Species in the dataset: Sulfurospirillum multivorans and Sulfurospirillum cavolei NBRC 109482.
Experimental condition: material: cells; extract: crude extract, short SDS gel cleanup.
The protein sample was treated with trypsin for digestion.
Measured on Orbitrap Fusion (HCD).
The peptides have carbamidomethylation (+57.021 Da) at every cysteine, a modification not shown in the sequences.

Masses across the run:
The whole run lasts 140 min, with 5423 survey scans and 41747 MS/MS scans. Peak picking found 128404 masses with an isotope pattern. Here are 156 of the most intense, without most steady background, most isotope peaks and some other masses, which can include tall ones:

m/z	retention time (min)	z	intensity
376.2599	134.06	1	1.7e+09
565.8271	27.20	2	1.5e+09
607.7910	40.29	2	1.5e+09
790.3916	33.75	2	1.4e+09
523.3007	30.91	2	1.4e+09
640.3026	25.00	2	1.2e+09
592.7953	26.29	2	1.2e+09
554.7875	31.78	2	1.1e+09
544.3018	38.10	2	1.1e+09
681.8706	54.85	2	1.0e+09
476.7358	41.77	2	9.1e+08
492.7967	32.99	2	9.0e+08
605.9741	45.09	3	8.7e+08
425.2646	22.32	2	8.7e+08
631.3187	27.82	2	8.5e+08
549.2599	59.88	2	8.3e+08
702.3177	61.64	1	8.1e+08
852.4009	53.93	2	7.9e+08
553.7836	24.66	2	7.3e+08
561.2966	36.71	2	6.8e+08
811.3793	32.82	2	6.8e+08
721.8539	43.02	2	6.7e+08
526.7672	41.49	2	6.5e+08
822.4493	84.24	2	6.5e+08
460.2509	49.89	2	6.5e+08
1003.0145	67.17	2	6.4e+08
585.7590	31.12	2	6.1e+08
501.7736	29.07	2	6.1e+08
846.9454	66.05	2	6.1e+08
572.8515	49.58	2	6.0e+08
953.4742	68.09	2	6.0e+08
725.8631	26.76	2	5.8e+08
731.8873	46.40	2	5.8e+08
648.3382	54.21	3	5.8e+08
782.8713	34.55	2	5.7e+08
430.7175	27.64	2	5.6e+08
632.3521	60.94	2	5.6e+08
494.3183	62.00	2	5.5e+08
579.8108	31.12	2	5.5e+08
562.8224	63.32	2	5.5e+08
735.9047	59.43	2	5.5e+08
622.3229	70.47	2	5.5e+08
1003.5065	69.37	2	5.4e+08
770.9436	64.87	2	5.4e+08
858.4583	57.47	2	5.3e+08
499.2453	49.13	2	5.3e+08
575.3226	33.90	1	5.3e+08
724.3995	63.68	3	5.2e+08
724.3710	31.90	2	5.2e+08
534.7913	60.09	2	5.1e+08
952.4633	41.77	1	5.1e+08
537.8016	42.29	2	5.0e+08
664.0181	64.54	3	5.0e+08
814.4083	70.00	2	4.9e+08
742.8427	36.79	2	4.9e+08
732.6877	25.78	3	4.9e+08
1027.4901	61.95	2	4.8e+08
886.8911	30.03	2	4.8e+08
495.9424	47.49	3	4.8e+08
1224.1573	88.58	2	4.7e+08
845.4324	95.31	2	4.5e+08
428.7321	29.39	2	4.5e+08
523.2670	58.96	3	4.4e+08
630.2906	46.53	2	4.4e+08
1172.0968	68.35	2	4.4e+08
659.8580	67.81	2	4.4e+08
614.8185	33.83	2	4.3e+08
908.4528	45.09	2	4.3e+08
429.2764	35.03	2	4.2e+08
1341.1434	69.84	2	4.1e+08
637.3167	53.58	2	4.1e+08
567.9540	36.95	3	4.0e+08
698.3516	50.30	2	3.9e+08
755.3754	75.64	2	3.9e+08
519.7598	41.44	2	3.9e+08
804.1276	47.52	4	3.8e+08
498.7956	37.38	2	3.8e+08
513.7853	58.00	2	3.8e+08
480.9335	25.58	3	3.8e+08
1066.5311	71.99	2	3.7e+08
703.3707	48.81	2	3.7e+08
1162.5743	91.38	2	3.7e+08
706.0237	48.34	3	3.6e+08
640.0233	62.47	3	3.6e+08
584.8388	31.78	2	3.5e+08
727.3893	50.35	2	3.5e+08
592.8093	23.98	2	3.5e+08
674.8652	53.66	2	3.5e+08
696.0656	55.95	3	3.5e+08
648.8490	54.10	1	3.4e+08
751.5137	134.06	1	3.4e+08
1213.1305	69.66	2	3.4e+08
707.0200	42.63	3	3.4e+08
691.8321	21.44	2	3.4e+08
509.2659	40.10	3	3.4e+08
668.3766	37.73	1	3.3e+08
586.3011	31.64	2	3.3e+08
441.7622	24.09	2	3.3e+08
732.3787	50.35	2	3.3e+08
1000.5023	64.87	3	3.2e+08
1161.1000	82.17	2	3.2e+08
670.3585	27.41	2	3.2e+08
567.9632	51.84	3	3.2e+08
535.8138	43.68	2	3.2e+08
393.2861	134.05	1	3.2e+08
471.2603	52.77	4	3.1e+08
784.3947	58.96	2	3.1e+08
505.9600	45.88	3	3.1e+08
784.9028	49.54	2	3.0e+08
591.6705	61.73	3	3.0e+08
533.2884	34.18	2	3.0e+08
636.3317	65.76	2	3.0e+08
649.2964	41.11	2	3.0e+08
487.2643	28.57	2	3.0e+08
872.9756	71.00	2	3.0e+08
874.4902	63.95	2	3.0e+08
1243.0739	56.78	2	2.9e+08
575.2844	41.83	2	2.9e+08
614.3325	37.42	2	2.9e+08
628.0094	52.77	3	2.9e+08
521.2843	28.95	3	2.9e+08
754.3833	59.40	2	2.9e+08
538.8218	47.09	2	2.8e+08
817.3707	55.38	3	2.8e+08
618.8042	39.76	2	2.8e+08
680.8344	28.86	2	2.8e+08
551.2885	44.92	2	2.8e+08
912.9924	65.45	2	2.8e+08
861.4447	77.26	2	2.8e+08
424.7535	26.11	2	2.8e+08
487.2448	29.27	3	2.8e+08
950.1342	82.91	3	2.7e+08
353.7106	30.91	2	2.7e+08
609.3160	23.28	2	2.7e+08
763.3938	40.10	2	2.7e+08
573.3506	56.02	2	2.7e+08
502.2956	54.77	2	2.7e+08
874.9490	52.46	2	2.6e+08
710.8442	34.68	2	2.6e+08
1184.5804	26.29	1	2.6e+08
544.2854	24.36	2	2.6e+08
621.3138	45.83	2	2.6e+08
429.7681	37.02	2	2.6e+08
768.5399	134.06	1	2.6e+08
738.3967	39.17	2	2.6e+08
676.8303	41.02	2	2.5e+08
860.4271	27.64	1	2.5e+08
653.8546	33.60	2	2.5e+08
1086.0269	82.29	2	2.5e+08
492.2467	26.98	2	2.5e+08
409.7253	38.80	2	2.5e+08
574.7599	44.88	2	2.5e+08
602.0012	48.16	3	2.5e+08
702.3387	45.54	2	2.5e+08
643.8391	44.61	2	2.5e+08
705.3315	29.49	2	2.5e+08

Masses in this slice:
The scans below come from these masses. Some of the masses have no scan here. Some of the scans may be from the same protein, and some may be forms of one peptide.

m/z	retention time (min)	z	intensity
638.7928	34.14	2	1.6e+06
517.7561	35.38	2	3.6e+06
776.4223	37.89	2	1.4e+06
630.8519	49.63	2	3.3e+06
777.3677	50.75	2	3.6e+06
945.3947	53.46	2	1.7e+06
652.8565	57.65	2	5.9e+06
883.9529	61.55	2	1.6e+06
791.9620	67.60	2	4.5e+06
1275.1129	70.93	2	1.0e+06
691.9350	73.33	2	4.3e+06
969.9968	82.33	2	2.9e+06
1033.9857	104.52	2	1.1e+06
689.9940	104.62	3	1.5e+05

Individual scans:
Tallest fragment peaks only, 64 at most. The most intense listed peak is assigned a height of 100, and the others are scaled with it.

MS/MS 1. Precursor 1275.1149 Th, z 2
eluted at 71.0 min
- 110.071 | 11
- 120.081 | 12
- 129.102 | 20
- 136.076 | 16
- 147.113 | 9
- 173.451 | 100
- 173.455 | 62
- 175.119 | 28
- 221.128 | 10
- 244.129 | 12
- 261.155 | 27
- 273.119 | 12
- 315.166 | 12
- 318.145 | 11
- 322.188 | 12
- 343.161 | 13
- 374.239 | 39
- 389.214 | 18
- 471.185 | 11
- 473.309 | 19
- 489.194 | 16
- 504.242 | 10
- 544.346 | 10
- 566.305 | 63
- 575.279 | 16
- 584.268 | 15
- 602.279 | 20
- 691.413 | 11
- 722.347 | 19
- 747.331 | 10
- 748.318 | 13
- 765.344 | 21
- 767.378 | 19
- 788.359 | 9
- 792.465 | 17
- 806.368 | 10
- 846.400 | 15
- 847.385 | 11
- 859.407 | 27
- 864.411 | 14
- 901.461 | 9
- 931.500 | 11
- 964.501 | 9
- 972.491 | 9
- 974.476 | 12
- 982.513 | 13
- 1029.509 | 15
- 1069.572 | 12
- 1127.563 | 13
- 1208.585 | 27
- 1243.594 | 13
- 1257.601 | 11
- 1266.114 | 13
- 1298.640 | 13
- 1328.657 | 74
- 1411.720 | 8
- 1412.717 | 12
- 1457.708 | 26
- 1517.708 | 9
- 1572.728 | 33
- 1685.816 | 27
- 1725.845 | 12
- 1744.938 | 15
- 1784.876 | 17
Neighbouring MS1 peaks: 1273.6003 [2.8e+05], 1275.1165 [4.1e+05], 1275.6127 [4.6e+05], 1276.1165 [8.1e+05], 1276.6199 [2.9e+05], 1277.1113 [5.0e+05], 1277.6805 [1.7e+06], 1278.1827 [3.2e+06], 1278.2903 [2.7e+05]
Best candidate: DTGNTLYVLDEPTTGLHFADVDR, high
Source protein: UvrABC system protein A (SMUL_0729, A0AA86AM10)
Fragment ions:
110.071 → immonium H
120.081 → immonium F
136.076 → immonium Y
175.119 → y1
273.119 → y2-NH3
389.214 → y3
471.185 → b5-H2O
489.194 → b5
504.242 → y4
575.279 → y5
584.268 → b6-H2O
602.279 → b6
722.347 → y6
747.331 → b7-H2O
748.318 → b7-NH3
765.344 → b7
846.400 → b8-H2O
847.385 → b8-NH3
859.407 → y7
864.411 → b8
972.491 → y8
974.476 → y17++
1029.509 → y9
1208.585 → y22-H2O++
1266.114 → p-H2O++
1328.657 → y12
1457.708 → y13
1572.728 → y14
1685.816 → y15
1784.876 → y16

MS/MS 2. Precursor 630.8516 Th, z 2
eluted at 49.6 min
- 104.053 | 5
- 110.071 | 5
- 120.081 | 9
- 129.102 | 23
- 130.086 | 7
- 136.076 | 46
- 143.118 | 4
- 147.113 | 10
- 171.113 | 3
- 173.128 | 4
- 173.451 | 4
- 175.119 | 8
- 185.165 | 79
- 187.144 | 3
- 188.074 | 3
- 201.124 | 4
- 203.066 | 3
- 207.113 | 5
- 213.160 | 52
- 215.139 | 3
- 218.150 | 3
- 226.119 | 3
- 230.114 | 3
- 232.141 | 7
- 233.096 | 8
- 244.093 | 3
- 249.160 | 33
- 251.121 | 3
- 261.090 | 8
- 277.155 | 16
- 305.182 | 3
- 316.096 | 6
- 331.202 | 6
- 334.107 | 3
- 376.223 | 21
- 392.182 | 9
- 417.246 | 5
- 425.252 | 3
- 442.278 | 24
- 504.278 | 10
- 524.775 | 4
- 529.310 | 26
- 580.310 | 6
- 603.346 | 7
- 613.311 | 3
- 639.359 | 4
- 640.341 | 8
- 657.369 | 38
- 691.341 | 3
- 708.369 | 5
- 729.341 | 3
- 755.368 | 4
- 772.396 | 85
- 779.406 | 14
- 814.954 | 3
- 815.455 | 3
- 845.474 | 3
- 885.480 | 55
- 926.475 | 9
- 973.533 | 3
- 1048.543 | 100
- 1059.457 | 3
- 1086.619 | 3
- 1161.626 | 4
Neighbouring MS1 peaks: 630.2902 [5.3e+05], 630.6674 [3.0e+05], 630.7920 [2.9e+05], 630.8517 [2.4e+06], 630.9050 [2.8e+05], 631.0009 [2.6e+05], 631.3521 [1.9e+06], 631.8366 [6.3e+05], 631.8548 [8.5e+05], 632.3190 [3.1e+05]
Best candidate: VIYLDQSPIGR, high
Source protein: UvrABC system protein A (SMUL_0729, A0AA86AM10)
Fragment ions:
136.076 → immonium Y
143.118 → int IG-CO
171.113 → int IG
175.119 → y1
185.165 → a2
213.160 → b2
232.141 → y2
244.093 → int DQ
249.160 → int IY-CO
277.155 → int IY
376.223 → b3
392.182 → int YLD
425.252 → y4-NH3
442.278 → y4
524.775 → y9++
529.310 → y5
639.359 → y6-H2O
640.341 → y6-NH3
657.369 → y6
755.368 → y7-NH3
772.396 → y7
885.480 → y8
1048.543 → y9
1161.626 → y10

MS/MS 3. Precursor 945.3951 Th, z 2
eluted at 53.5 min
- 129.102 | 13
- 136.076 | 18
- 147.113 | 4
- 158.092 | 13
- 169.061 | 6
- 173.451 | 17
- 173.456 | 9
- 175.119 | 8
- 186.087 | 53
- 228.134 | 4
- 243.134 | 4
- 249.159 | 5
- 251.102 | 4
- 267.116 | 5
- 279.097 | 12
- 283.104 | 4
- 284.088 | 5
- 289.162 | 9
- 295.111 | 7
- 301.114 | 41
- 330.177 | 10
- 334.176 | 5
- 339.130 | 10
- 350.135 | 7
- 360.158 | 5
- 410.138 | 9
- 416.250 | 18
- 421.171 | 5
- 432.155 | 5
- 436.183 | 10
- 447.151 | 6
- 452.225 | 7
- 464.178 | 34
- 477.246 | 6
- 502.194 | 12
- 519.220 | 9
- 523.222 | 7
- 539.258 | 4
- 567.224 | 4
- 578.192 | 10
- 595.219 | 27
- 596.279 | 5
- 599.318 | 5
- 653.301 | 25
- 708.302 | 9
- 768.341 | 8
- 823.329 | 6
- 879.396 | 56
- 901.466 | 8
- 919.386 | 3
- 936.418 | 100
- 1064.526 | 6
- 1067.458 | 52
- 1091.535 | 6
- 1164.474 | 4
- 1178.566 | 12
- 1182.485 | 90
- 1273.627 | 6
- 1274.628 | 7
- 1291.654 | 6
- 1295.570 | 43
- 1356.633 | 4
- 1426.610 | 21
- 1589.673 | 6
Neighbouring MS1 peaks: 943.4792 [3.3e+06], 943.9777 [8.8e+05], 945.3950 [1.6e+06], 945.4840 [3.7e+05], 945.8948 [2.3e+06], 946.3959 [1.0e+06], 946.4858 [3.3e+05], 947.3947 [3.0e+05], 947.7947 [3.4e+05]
Best candidate: NADYMIDMGPEGGSYGGR, high
Source protein: UvrABC system protein A (SMUL_0729, A0AA86AM10)
Fragment ions:
136.076 → immonium Y
158.092 → a2
169.061 → b2-NH3
175.119 → y1
186.087 → b2
251.102 → int SY
267.116 → int YM-CO
279.097 → int DY
283.104 → b3-H2O
284.088 → b3-NH3
289.162 → y3
295.111 → int YM
301.114 → b3
350.135 → int ADY
360.158 → int MID
410.138 → int DYM
436.183 → a4
447.151 → b4-NH3
452.225 → y4
464.178 → b4
523.222 → int DYMI
539.258 → y5
567.224 → a5
578.192 → b5-NH3
595.219 → b5
596.279 → y6
653.301 → y7
708.302 → b6
823.329 → b7
879.396 → y9
919.386 → y10-NH3
936.418 → y10
1067.458 → y11
1164.474 → y12-H2O
1182.485 → y12
1295.570 → y13
1426.610 → y14
1589.673 → y15
Further peaks fit a co-eluting peptide: VKNEQLSMENLALNMR, charge 2, m/z 945.48; its peaks: b5 599.318, y9 1091.535, y10 1178.566, y11 1291.654

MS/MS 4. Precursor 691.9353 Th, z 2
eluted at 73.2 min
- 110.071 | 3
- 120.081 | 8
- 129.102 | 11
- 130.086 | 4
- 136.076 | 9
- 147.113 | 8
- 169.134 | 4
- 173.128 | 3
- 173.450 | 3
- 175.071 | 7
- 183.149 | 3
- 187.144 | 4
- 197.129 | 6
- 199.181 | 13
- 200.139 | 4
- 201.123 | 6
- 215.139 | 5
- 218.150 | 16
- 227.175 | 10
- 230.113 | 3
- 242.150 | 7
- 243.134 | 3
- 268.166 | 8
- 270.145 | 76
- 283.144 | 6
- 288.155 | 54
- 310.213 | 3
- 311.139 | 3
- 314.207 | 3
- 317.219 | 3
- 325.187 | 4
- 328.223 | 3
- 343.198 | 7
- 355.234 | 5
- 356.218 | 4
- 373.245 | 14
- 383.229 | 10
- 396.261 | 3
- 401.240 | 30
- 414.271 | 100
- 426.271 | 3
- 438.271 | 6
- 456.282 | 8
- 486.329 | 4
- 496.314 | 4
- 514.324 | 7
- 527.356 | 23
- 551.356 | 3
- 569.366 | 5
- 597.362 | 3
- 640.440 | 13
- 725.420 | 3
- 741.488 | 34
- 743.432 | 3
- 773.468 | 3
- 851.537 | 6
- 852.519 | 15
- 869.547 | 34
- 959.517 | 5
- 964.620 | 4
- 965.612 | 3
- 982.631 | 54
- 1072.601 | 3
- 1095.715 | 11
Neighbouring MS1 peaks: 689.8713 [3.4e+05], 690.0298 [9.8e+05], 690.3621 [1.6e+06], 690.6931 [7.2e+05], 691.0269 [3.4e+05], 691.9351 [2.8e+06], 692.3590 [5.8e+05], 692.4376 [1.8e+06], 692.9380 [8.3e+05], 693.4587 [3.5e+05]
Best candidate: SSLILQTLLPVAK, high
Source protein: UvrABC system protein A (SMUL_0729, A0AA86AM10)
Fragment ions:
129.102 → y1-H2O
130.086 → y1-NH3
147.113 → y1
169.134 → int PV-CO
175.071 → b2
187.144 → int TL-CO
197.129 → int PV
199.181 → int LI-CO
200.139 → y2-H2O
201.123 → y2-NH3
215.139 → int TL
218.150 → y2
227.175 → int LI
230.113 → int QT
242.150 → int LQ
268.166 → int PVA
270.145 → b3-H2O
288.155 → b3
310.213 → int LPV
314.207 → int SLI
317.219 → y3
325.187 → int LQT-H2O
328.223 → int TLL
343.198 → int LQT
355.234 → int ILQ
373.245 → a4
383.229 → b4-H2O
396.261 → y4-H2O
401.240 → b4
414.271 → y4
426.271 → y8-H2O++
456.282 → int ILQT
486.329 → a5
496.314 → b5-H2O
514.324 → b5
527.356 → y5
640.440 → y6
725.420 → b7-H2O
741.488 → y7
743.432 → b7
851.537 → y8-H2O
852.519 → y8-NH3
869.547 → y8
964.620 → y9-H2O
965.612 → y9-NH3
982.631 → y9
1095.715 → y10

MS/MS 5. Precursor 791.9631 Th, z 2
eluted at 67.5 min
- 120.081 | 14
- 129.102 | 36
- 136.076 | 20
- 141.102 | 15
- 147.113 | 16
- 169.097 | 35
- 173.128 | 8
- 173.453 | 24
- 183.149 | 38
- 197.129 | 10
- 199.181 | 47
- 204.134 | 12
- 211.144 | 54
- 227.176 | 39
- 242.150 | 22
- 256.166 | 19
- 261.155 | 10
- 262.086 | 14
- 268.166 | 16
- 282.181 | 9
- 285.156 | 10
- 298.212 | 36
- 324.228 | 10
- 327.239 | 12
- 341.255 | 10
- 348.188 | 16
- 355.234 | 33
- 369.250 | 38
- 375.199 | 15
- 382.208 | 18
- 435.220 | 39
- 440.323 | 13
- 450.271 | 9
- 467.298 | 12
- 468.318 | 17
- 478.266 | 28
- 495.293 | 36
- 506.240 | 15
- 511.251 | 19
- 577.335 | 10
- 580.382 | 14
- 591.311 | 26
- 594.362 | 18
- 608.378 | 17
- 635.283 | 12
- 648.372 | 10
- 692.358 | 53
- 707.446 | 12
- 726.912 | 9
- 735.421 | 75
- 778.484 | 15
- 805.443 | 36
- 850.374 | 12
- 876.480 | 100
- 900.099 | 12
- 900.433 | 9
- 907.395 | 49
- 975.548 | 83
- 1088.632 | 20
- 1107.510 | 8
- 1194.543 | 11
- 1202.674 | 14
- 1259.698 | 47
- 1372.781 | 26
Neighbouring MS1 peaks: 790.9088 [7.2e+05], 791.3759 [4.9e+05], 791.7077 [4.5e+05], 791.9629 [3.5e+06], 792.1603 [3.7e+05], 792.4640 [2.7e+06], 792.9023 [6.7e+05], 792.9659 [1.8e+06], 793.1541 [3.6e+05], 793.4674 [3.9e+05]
Best candidate: IPLGNLVAITGVSGSGK, high
Source protein: UvrABC system protein A (SMUL_0729, A0AA86AM10)
Fragment ions:
129.102 → y1-H2O
147.113 → y1
183.149 → a2
204.134 → y2
211.144 → b2
268.166 → int PLG
285.156 → int LGN
324.228 → b3
348.188 → y4
382.208 → int PLGN
435.220 → y5
467.298 → a5
478.266 → b5-NH3
495.293 → b5
580.382 → a6
591.311 → y7
594.362 → int PLGNLV
608.378 → b6
692.358 → y8
707.446 → b7
726.912 → y16-NH3++
735.421 → y16++
778.484 → b8
805.443 → y9
876.480 → y10
975.548 → y11
1088.632 → y12
1202.674 → y13
1259.698 → y14
1372.781 → y15

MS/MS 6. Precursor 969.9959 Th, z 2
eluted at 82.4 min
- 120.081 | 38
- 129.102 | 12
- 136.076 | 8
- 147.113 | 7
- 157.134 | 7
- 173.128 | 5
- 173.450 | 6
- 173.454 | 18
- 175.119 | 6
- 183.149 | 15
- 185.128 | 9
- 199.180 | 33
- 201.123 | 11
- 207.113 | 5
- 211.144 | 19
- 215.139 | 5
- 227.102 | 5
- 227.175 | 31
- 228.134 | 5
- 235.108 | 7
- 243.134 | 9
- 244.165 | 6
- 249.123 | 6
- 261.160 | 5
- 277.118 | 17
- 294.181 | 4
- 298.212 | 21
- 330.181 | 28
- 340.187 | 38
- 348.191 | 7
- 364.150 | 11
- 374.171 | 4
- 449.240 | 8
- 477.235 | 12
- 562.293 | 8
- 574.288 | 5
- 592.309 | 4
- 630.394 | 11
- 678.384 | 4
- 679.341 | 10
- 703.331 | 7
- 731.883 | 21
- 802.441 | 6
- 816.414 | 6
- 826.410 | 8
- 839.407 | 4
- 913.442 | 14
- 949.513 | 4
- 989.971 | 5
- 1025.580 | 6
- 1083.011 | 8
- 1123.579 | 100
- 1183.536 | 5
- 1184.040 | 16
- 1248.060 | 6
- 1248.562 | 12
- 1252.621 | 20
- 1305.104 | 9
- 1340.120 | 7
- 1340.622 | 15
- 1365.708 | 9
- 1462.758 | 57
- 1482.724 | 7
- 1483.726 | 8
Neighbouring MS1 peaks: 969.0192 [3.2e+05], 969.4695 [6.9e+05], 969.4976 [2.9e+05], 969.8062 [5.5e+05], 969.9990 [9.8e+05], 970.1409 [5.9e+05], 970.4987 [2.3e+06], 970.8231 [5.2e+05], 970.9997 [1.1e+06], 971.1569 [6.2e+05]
Best candidate: ISFEPLEPLSFSFNSPK, high
Source protein: UvrABC system protein A (SMUL_0729, A0AA86AM10)
Fragment ions:
120.081 → immonium F
129.102 → y1-H2O
147.113 → y1
173.128 → a2
183.149 → int PL-CO
201.123 → b2
207.113 → int SF-CO
211.144 → int PL
215.139 → int LE-CO
227.102 → int EP
235.108 → int SF
243.134 → int LE
244.165 → y2
249.123 → int FE-CO
277.118 → int FE
330.181 → b3-H2O
340.187 → int EPL
348.191 → b3
364.150 → int SFE
374.171 → int FEP
449.240 → a4
477.235 → b4
562.293 → y10++
574.288 → b5
592.309 → y5
679.341 → y6
731.883 → y13++
816.414 → b7
826.410 → y7
913.442 → y8
1123.579 → y10
1252.621 → y11
1365.708 → y12
1462.758 → y13

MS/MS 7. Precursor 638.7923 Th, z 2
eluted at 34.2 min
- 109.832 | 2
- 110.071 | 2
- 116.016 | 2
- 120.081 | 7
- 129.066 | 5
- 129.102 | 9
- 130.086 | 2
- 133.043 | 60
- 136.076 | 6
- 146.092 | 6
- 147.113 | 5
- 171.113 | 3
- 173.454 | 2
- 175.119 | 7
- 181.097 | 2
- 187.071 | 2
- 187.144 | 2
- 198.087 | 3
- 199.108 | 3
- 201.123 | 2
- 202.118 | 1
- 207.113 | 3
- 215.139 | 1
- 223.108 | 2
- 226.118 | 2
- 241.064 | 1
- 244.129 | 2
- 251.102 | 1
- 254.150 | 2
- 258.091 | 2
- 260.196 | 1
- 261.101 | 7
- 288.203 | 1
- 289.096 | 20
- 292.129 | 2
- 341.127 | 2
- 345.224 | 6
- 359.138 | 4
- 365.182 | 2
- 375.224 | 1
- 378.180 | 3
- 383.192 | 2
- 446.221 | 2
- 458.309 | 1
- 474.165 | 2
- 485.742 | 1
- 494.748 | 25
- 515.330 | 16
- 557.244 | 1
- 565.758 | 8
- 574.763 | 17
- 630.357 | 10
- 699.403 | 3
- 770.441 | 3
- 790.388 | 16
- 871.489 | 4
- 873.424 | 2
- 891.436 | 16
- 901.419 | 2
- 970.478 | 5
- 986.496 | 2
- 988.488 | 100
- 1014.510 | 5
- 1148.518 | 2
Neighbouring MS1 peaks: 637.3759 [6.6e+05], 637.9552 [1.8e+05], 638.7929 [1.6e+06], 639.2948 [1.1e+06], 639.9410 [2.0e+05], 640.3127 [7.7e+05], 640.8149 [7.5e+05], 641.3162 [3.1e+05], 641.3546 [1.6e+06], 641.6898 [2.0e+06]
Best candidate: GACPTCDGLGIR, high
Source protein: UvrABC system protein A (SMUL_0729, A0AA86AM10)
Fragment ions:
129.066 → b2
133.043 → immonium C(cam)
171.113 → int GL
175.119 → y1
181.097 → int PT-H2O
199.108 → int PT
258.091 → int CP
261.101 → a3
288.203 → y2
289.096 → b3
341.127 → int CPT-H2O
345.224 → y3
359.138 → int CPT
446.221 → y8++
458.309 → y4
474.165 → int PTCD
485.742 → y9-H2O++
494.748 → y9++
515.330 → y5
565.758 → y10-H2O++
574.763 → y10++
630.357 → y6
790.388 → y7
873.424 → y8-H2O
891.436 → y8
970.478 → y9-H2O
988.488 → y9
1148.518 → y10

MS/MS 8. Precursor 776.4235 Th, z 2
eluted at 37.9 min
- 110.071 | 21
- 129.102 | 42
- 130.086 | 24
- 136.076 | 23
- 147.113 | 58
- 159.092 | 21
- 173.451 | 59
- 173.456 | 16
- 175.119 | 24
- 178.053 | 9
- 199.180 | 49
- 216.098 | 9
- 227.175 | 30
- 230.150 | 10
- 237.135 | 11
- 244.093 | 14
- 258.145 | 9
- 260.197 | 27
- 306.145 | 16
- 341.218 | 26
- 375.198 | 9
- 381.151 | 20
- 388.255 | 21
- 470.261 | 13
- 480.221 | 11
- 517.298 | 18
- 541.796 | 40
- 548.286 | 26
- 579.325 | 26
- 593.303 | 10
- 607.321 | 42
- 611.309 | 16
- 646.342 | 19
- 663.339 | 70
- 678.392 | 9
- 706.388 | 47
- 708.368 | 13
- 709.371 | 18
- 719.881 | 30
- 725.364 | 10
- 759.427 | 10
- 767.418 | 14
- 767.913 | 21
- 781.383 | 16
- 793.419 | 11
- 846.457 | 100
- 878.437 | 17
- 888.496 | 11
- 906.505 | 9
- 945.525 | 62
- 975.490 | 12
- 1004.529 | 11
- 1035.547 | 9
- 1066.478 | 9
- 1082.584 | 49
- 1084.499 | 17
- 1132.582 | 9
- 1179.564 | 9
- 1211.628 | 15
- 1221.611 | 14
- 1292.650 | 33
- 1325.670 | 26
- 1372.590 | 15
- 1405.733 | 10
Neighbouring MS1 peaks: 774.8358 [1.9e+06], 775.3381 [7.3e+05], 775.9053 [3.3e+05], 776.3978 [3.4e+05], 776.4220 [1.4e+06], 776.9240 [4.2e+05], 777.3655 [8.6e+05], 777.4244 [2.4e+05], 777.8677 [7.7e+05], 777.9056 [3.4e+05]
Best candidate: IINEHVSIEEGAIK, high
Source protein: UvrABC system protein A (SMUL_0729, A0AA86AM10)
Fragment ions:
110.071 → immonium H
129.102 → y1-H2O
130.086 → y1-NH3
147.113 → y1
199.180 → a2
216.098 → int NE-CO
227.175 → b2
237.135 → int HV
244.093 → int NE
260.197 → y2
341.218 → b3
381.151 → int NEH
388.255 → y4
470.261 → b4
480.221 → int NEHV
517.298 → y5
541.796 → y10++
579.325 → a5
607.321 → b5
611.309 → b11++
646.342 → y6
663.339 → y12++
678.392 → a6
706.388 → b6
719.881 → y13++
759.427 → y7
767.418 → p-H2O++
767.913 → p-NH3++
793.419 → b7
846.457 → y8
888.496 → b8-H2O
906.505 → b8
945.525 → y9
1035.547 → b9
1082.584 → y10
1211.628 → y11
1221.611 → b11
1292.650 → b12
1325.670 → y12
1405.733 → b13

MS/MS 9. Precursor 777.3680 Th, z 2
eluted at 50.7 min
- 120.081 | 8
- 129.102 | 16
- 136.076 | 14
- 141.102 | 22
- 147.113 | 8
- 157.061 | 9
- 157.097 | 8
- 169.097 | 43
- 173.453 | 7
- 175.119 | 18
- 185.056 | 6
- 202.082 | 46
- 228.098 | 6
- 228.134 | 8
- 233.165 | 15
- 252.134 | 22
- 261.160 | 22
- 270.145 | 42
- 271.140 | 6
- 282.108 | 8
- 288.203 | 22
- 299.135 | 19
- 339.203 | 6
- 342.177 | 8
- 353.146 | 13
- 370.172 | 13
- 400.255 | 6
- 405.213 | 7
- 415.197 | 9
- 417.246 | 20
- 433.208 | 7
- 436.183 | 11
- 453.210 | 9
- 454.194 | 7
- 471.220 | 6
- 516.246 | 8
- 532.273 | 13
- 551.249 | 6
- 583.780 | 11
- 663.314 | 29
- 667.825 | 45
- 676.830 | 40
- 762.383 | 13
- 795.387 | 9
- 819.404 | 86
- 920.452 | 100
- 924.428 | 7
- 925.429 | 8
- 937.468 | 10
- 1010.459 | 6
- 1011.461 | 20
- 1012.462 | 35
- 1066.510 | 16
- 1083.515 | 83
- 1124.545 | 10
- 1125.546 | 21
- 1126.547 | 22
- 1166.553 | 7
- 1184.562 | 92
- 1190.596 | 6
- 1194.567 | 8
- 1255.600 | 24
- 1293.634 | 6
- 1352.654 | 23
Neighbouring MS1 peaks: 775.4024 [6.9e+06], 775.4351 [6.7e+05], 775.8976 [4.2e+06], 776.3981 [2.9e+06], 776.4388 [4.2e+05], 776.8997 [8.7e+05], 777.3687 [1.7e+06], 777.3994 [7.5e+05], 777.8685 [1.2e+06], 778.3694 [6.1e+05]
Best candidate: SNPATYTGVMDEIR, high
Source protein: UvrABC system protein A (SMUL_0729, A0AA86AM10)
Fragment ions:
129.102 → int GV-CO
136.076 → immonium Y
141.102 → int PA-CO
157.097 → int GV
169.097 → int PA
175.119 → y1
185.056 → b2-NH3
202.082 → b2
252.134 → int PAT-H2O
270.145 → int PAT
271.140 → a3
282.108 → b3-NH3
288.203 → y2
299.135 → b3
342.177 → a4
353.146 → b4-NH3
370.172 → b4
417.246 → y3
433.208 → int PATY
453.210 → b5-H2O
454.194 → b5-NH3
471.220 → b5
532.273 → y4
583.780 → y10-H2O++
663.314 → y5
667.825 → y12-H2O++
676.830 → y12++
762.383 → y6
819.404 → y7
920.452 → y8
1083.515 → y9
1166.553 → y10-H2O
1184.562 → y10
1255.600 → y11
1352.654 → y12

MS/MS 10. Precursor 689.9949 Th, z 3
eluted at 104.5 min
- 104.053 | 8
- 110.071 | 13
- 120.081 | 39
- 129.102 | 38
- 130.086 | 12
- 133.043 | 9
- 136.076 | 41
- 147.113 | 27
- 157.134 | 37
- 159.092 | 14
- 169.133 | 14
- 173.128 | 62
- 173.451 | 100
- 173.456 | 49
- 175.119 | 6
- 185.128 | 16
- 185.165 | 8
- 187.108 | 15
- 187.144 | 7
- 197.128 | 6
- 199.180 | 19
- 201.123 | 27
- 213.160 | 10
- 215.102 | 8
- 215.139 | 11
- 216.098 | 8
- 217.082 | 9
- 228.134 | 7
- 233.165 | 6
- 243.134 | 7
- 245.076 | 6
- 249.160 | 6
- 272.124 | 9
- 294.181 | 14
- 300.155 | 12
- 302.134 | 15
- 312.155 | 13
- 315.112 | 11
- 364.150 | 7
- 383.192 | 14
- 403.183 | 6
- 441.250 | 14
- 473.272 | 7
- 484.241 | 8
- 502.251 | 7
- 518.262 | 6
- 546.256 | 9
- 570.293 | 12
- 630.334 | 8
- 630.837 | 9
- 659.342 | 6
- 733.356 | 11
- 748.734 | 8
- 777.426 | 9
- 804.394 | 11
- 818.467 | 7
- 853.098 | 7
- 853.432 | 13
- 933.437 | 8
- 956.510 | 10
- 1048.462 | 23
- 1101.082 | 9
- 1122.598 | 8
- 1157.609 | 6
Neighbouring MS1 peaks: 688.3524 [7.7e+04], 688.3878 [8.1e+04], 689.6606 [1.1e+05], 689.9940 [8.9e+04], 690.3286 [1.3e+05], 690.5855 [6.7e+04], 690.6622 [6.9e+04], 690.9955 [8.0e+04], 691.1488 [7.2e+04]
Best candidate: SISDVLSMSVDEAYEFFK with an M+1 precursor, high
Source protein: UvrABC system protein A (SMUL_0729, A0AA86AM10)
Fragment ions:
104.053 → immonium M
120.081 → immonium F
129.102 → y1-H2O
130.086 → y1-NH3
136.076 → immonium Y
147.113 → y1
173.128 → a2
201.123 → b2
294.181 → y2
302.134 → int SDV
364.150 → int EAY
403.183 → b4
441.250 → y3
484.241 → b5-H2O
502.251 → b5
570.293 → y4
733.356 → y5
804.394 → y6
933.437 → y7
1048.462 → y8

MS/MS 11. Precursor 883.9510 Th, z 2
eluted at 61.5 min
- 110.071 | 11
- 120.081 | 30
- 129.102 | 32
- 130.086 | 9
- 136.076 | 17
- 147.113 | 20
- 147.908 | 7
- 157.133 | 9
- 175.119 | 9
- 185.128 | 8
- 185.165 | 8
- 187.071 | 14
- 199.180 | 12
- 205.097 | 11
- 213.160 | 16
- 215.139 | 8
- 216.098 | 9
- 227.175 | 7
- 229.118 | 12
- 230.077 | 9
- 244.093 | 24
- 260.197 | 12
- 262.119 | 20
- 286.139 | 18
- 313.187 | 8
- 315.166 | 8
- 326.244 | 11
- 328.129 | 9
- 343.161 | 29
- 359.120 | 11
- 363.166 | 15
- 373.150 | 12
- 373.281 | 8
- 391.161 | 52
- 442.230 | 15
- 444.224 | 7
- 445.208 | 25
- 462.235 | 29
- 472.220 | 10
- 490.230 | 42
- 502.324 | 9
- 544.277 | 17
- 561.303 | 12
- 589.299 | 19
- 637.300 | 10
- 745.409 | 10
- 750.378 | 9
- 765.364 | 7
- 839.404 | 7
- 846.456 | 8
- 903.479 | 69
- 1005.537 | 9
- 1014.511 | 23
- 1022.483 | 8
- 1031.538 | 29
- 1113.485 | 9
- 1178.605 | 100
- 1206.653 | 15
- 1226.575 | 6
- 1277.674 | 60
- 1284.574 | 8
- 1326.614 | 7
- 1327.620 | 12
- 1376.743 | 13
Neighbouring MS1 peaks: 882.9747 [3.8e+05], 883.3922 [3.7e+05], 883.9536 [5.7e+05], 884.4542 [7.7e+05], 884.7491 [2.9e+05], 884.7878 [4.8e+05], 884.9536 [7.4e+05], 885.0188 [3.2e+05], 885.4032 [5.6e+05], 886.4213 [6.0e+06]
Best candidate: FGGEVVFQGTNEELLK, high
Source protein: UvrABC system protein A (SMUL_0729, A0AA86AM10)
Fragment ions:
120.081 → immonium F
129.102 → y1-H2O
130.086 → y1-NH3
147.113 → y1
187.071 → int GE
199.180 → int LL-CO
205.097 → b2
216.098 → int TN
227.175 → int LL
229.118 → int EV
244.093 → int NE
260.197 → y2
262.119 → b3
286.139 → int GEV
343.161 → int GGEV
363.166 → a4
373.150 → b4-H2O
373.281 → y3
391.161 → b4
462.235 → a5
472.220 → b5-H2O
490.230 → b5
502.324 → y4
561.303 → a6
589.299 → b6
745.409 → y6
846.456 → y7
903.479 → y8
1014.511 → y9-NH3
1031.538 → y9
1178.605 → y10
1277.674 → y11
1376.743 → y12

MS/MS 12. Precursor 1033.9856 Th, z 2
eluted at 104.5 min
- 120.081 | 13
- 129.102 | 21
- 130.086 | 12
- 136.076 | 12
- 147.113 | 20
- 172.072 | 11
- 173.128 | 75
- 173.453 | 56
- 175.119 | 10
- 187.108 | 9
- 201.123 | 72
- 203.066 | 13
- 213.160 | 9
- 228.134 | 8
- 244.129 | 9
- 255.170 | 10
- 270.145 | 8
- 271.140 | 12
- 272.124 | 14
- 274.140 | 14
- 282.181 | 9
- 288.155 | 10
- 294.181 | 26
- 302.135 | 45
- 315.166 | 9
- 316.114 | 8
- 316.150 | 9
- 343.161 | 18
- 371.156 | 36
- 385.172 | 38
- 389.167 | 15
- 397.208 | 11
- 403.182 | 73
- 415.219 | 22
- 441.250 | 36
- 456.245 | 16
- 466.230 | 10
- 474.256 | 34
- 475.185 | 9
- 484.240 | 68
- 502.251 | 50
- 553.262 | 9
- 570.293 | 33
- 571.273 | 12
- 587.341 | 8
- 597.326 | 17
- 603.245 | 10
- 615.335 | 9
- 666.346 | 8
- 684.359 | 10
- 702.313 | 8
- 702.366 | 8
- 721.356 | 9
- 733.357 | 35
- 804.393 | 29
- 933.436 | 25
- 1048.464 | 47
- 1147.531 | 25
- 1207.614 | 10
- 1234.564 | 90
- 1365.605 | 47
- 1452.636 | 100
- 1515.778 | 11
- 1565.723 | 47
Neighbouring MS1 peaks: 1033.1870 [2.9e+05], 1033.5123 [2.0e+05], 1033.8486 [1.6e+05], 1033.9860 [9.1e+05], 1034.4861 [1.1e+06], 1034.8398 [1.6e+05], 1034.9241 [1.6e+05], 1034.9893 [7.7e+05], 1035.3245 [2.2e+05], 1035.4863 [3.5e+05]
Best candidate: SISDVLSMSVDEAYEFFK, high
Source protein: UvrABC system protein A (SMUL_0729, A0AA86AM10)
Fragment ions:
120.081 → immonium F
129.102 → y1-H2O
130.086 → y1-NH3
136.076 → immonium Y
147.113 → y1
173.128 → a2
187.108 → int SV
201.123 → b2
203.066 → int SD
213.160 → int VL
270.145 → b3-H2O
288.155 → b3
294.181 → y2
302.135 → int SDV
316.114 → int DEA
316.150 → int ISD
385.172 → b4-H2O
403.182 → b4
415.219 → int ISDV
441.250 → y3
474.256 → a5
484.240 → b5-H2O
502.251 → b5
553.262 → y4-NH3
570.293 → y4
587.341 → a6
597.326 → b6-H2O
615.335 → b6
684.359 → b7-H2O
702.366 → b7
733.357 → y5
804.393 → y6
933.436 → y7
1048.464 → y8
1147.531 → y9
1234.564 → y10
1365.605 → y11
1452.636 → y12
1565.723 → y13

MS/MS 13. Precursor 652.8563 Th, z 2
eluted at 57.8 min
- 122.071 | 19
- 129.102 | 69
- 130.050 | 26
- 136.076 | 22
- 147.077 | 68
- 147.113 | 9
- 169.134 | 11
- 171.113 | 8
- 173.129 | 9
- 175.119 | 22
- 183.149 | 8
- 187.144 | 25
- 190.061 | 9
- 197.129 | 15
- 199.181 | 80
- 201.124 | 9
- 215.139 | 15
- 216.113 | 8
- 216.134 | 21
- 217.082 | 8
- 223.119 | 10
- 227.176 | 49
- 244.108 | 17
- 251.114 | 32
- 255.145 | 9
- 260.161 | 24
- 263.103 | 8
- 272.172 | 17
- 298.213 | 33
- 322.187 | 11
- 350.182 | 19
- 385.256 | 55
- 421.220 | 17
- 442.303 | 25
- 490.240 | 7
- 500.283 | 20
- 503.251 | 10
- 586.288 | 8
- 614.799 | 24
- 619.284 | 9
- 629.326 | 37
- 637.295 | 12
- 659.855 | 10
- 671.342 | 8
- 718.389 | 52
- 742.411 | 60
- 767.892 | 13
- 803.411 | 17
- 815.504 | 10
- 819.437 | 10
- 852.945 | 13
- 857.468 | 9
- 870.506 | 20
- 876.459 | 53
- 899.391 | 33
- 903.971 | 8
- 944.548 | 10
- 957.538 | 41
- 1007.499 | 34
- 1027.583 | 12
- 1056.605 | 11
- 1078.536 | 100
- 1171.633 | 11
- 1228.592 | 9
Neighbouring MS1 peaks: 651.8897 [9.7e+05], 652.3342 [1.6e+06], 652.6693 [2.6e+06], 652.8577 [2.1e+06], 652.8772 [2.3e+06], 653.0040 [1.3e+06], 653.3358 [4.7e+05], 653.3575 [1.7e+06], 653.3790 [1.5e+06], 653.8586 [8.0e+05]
Best candidate: IIAMGTPFEVAR, high
Source protein: UvrABC system protein A (SMUL_0729, A0AA86AM10)
Fragment ions:
175.119 → y1
199.181 → a2
227.176 → b2
298.213 → b3
718.389 → y6
819.437 → y7
876.459 → y8
1007.499 → y9
1078.536 → y10

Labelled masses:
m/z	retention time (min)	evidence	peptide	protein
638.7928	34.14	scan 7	GACPTCDGLGIR	UvrABC system protein A (A0AA86AM10)
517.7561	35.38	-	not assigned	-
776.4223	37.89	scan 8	IINEHVSIEEGAIK	UvrABC system protein A (A0AA86AM10)
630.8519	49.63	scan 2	VIYLDQSPIGR	UvrABC system protein A (A0AA86AM10)
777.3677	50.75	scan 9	SNPATYTGVMDEIR	UvrABC system protein A (A0AA86AM10)
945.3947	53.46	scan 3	NADYMIDMGPEGGSYGGR	UvrABC system protein A (A0AA86AM10)
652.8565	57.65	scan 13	IIAMGTPFEVAR	UvrABC system protein A (A0AA86AM10)
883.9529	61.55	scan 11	FGGEVVFQGTNEELLK	UvrABC system protein A (A0AA86AM10)
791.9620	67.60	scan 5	IPLGNLVAITGVSGSGK	UvrABC system protein A (A0AA86AM10)
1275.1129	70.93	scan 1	DTGNTLYVLDEPTTGLHFADVDR	UvrABC system protein A (A0AA86AM10)
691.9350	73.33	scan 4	SSLILQTLLPVAK	UvrABC system protein A (A0AA86AM10)
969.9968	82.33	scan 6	ISFEPLEPLSFSFNSPK	UvrABC system protein A (A0AA86AM10)
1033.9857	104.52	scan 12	SISDVLSMSVDEAYEFFK	UvrABC system protein A (A0AA86AM10)
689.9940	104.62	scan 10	SISDVLSMSVDEAYEFFK with an M+1 precursor	UvrABC system protein A (A0AA86AM10)

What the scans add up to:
- Scans 1, 2, 3, 4, 5, 6, 7, 8, 9, 10, 11, 12 and 13: 12 peptides of UvrABC system protein A (SMUL_0729, A0AA86AM10). These scans cover residues 260-288, 296-309, 561-576, 620-649, 675-685, 689-702, 774-791, 838-860 and 887-916 of its 940 residues.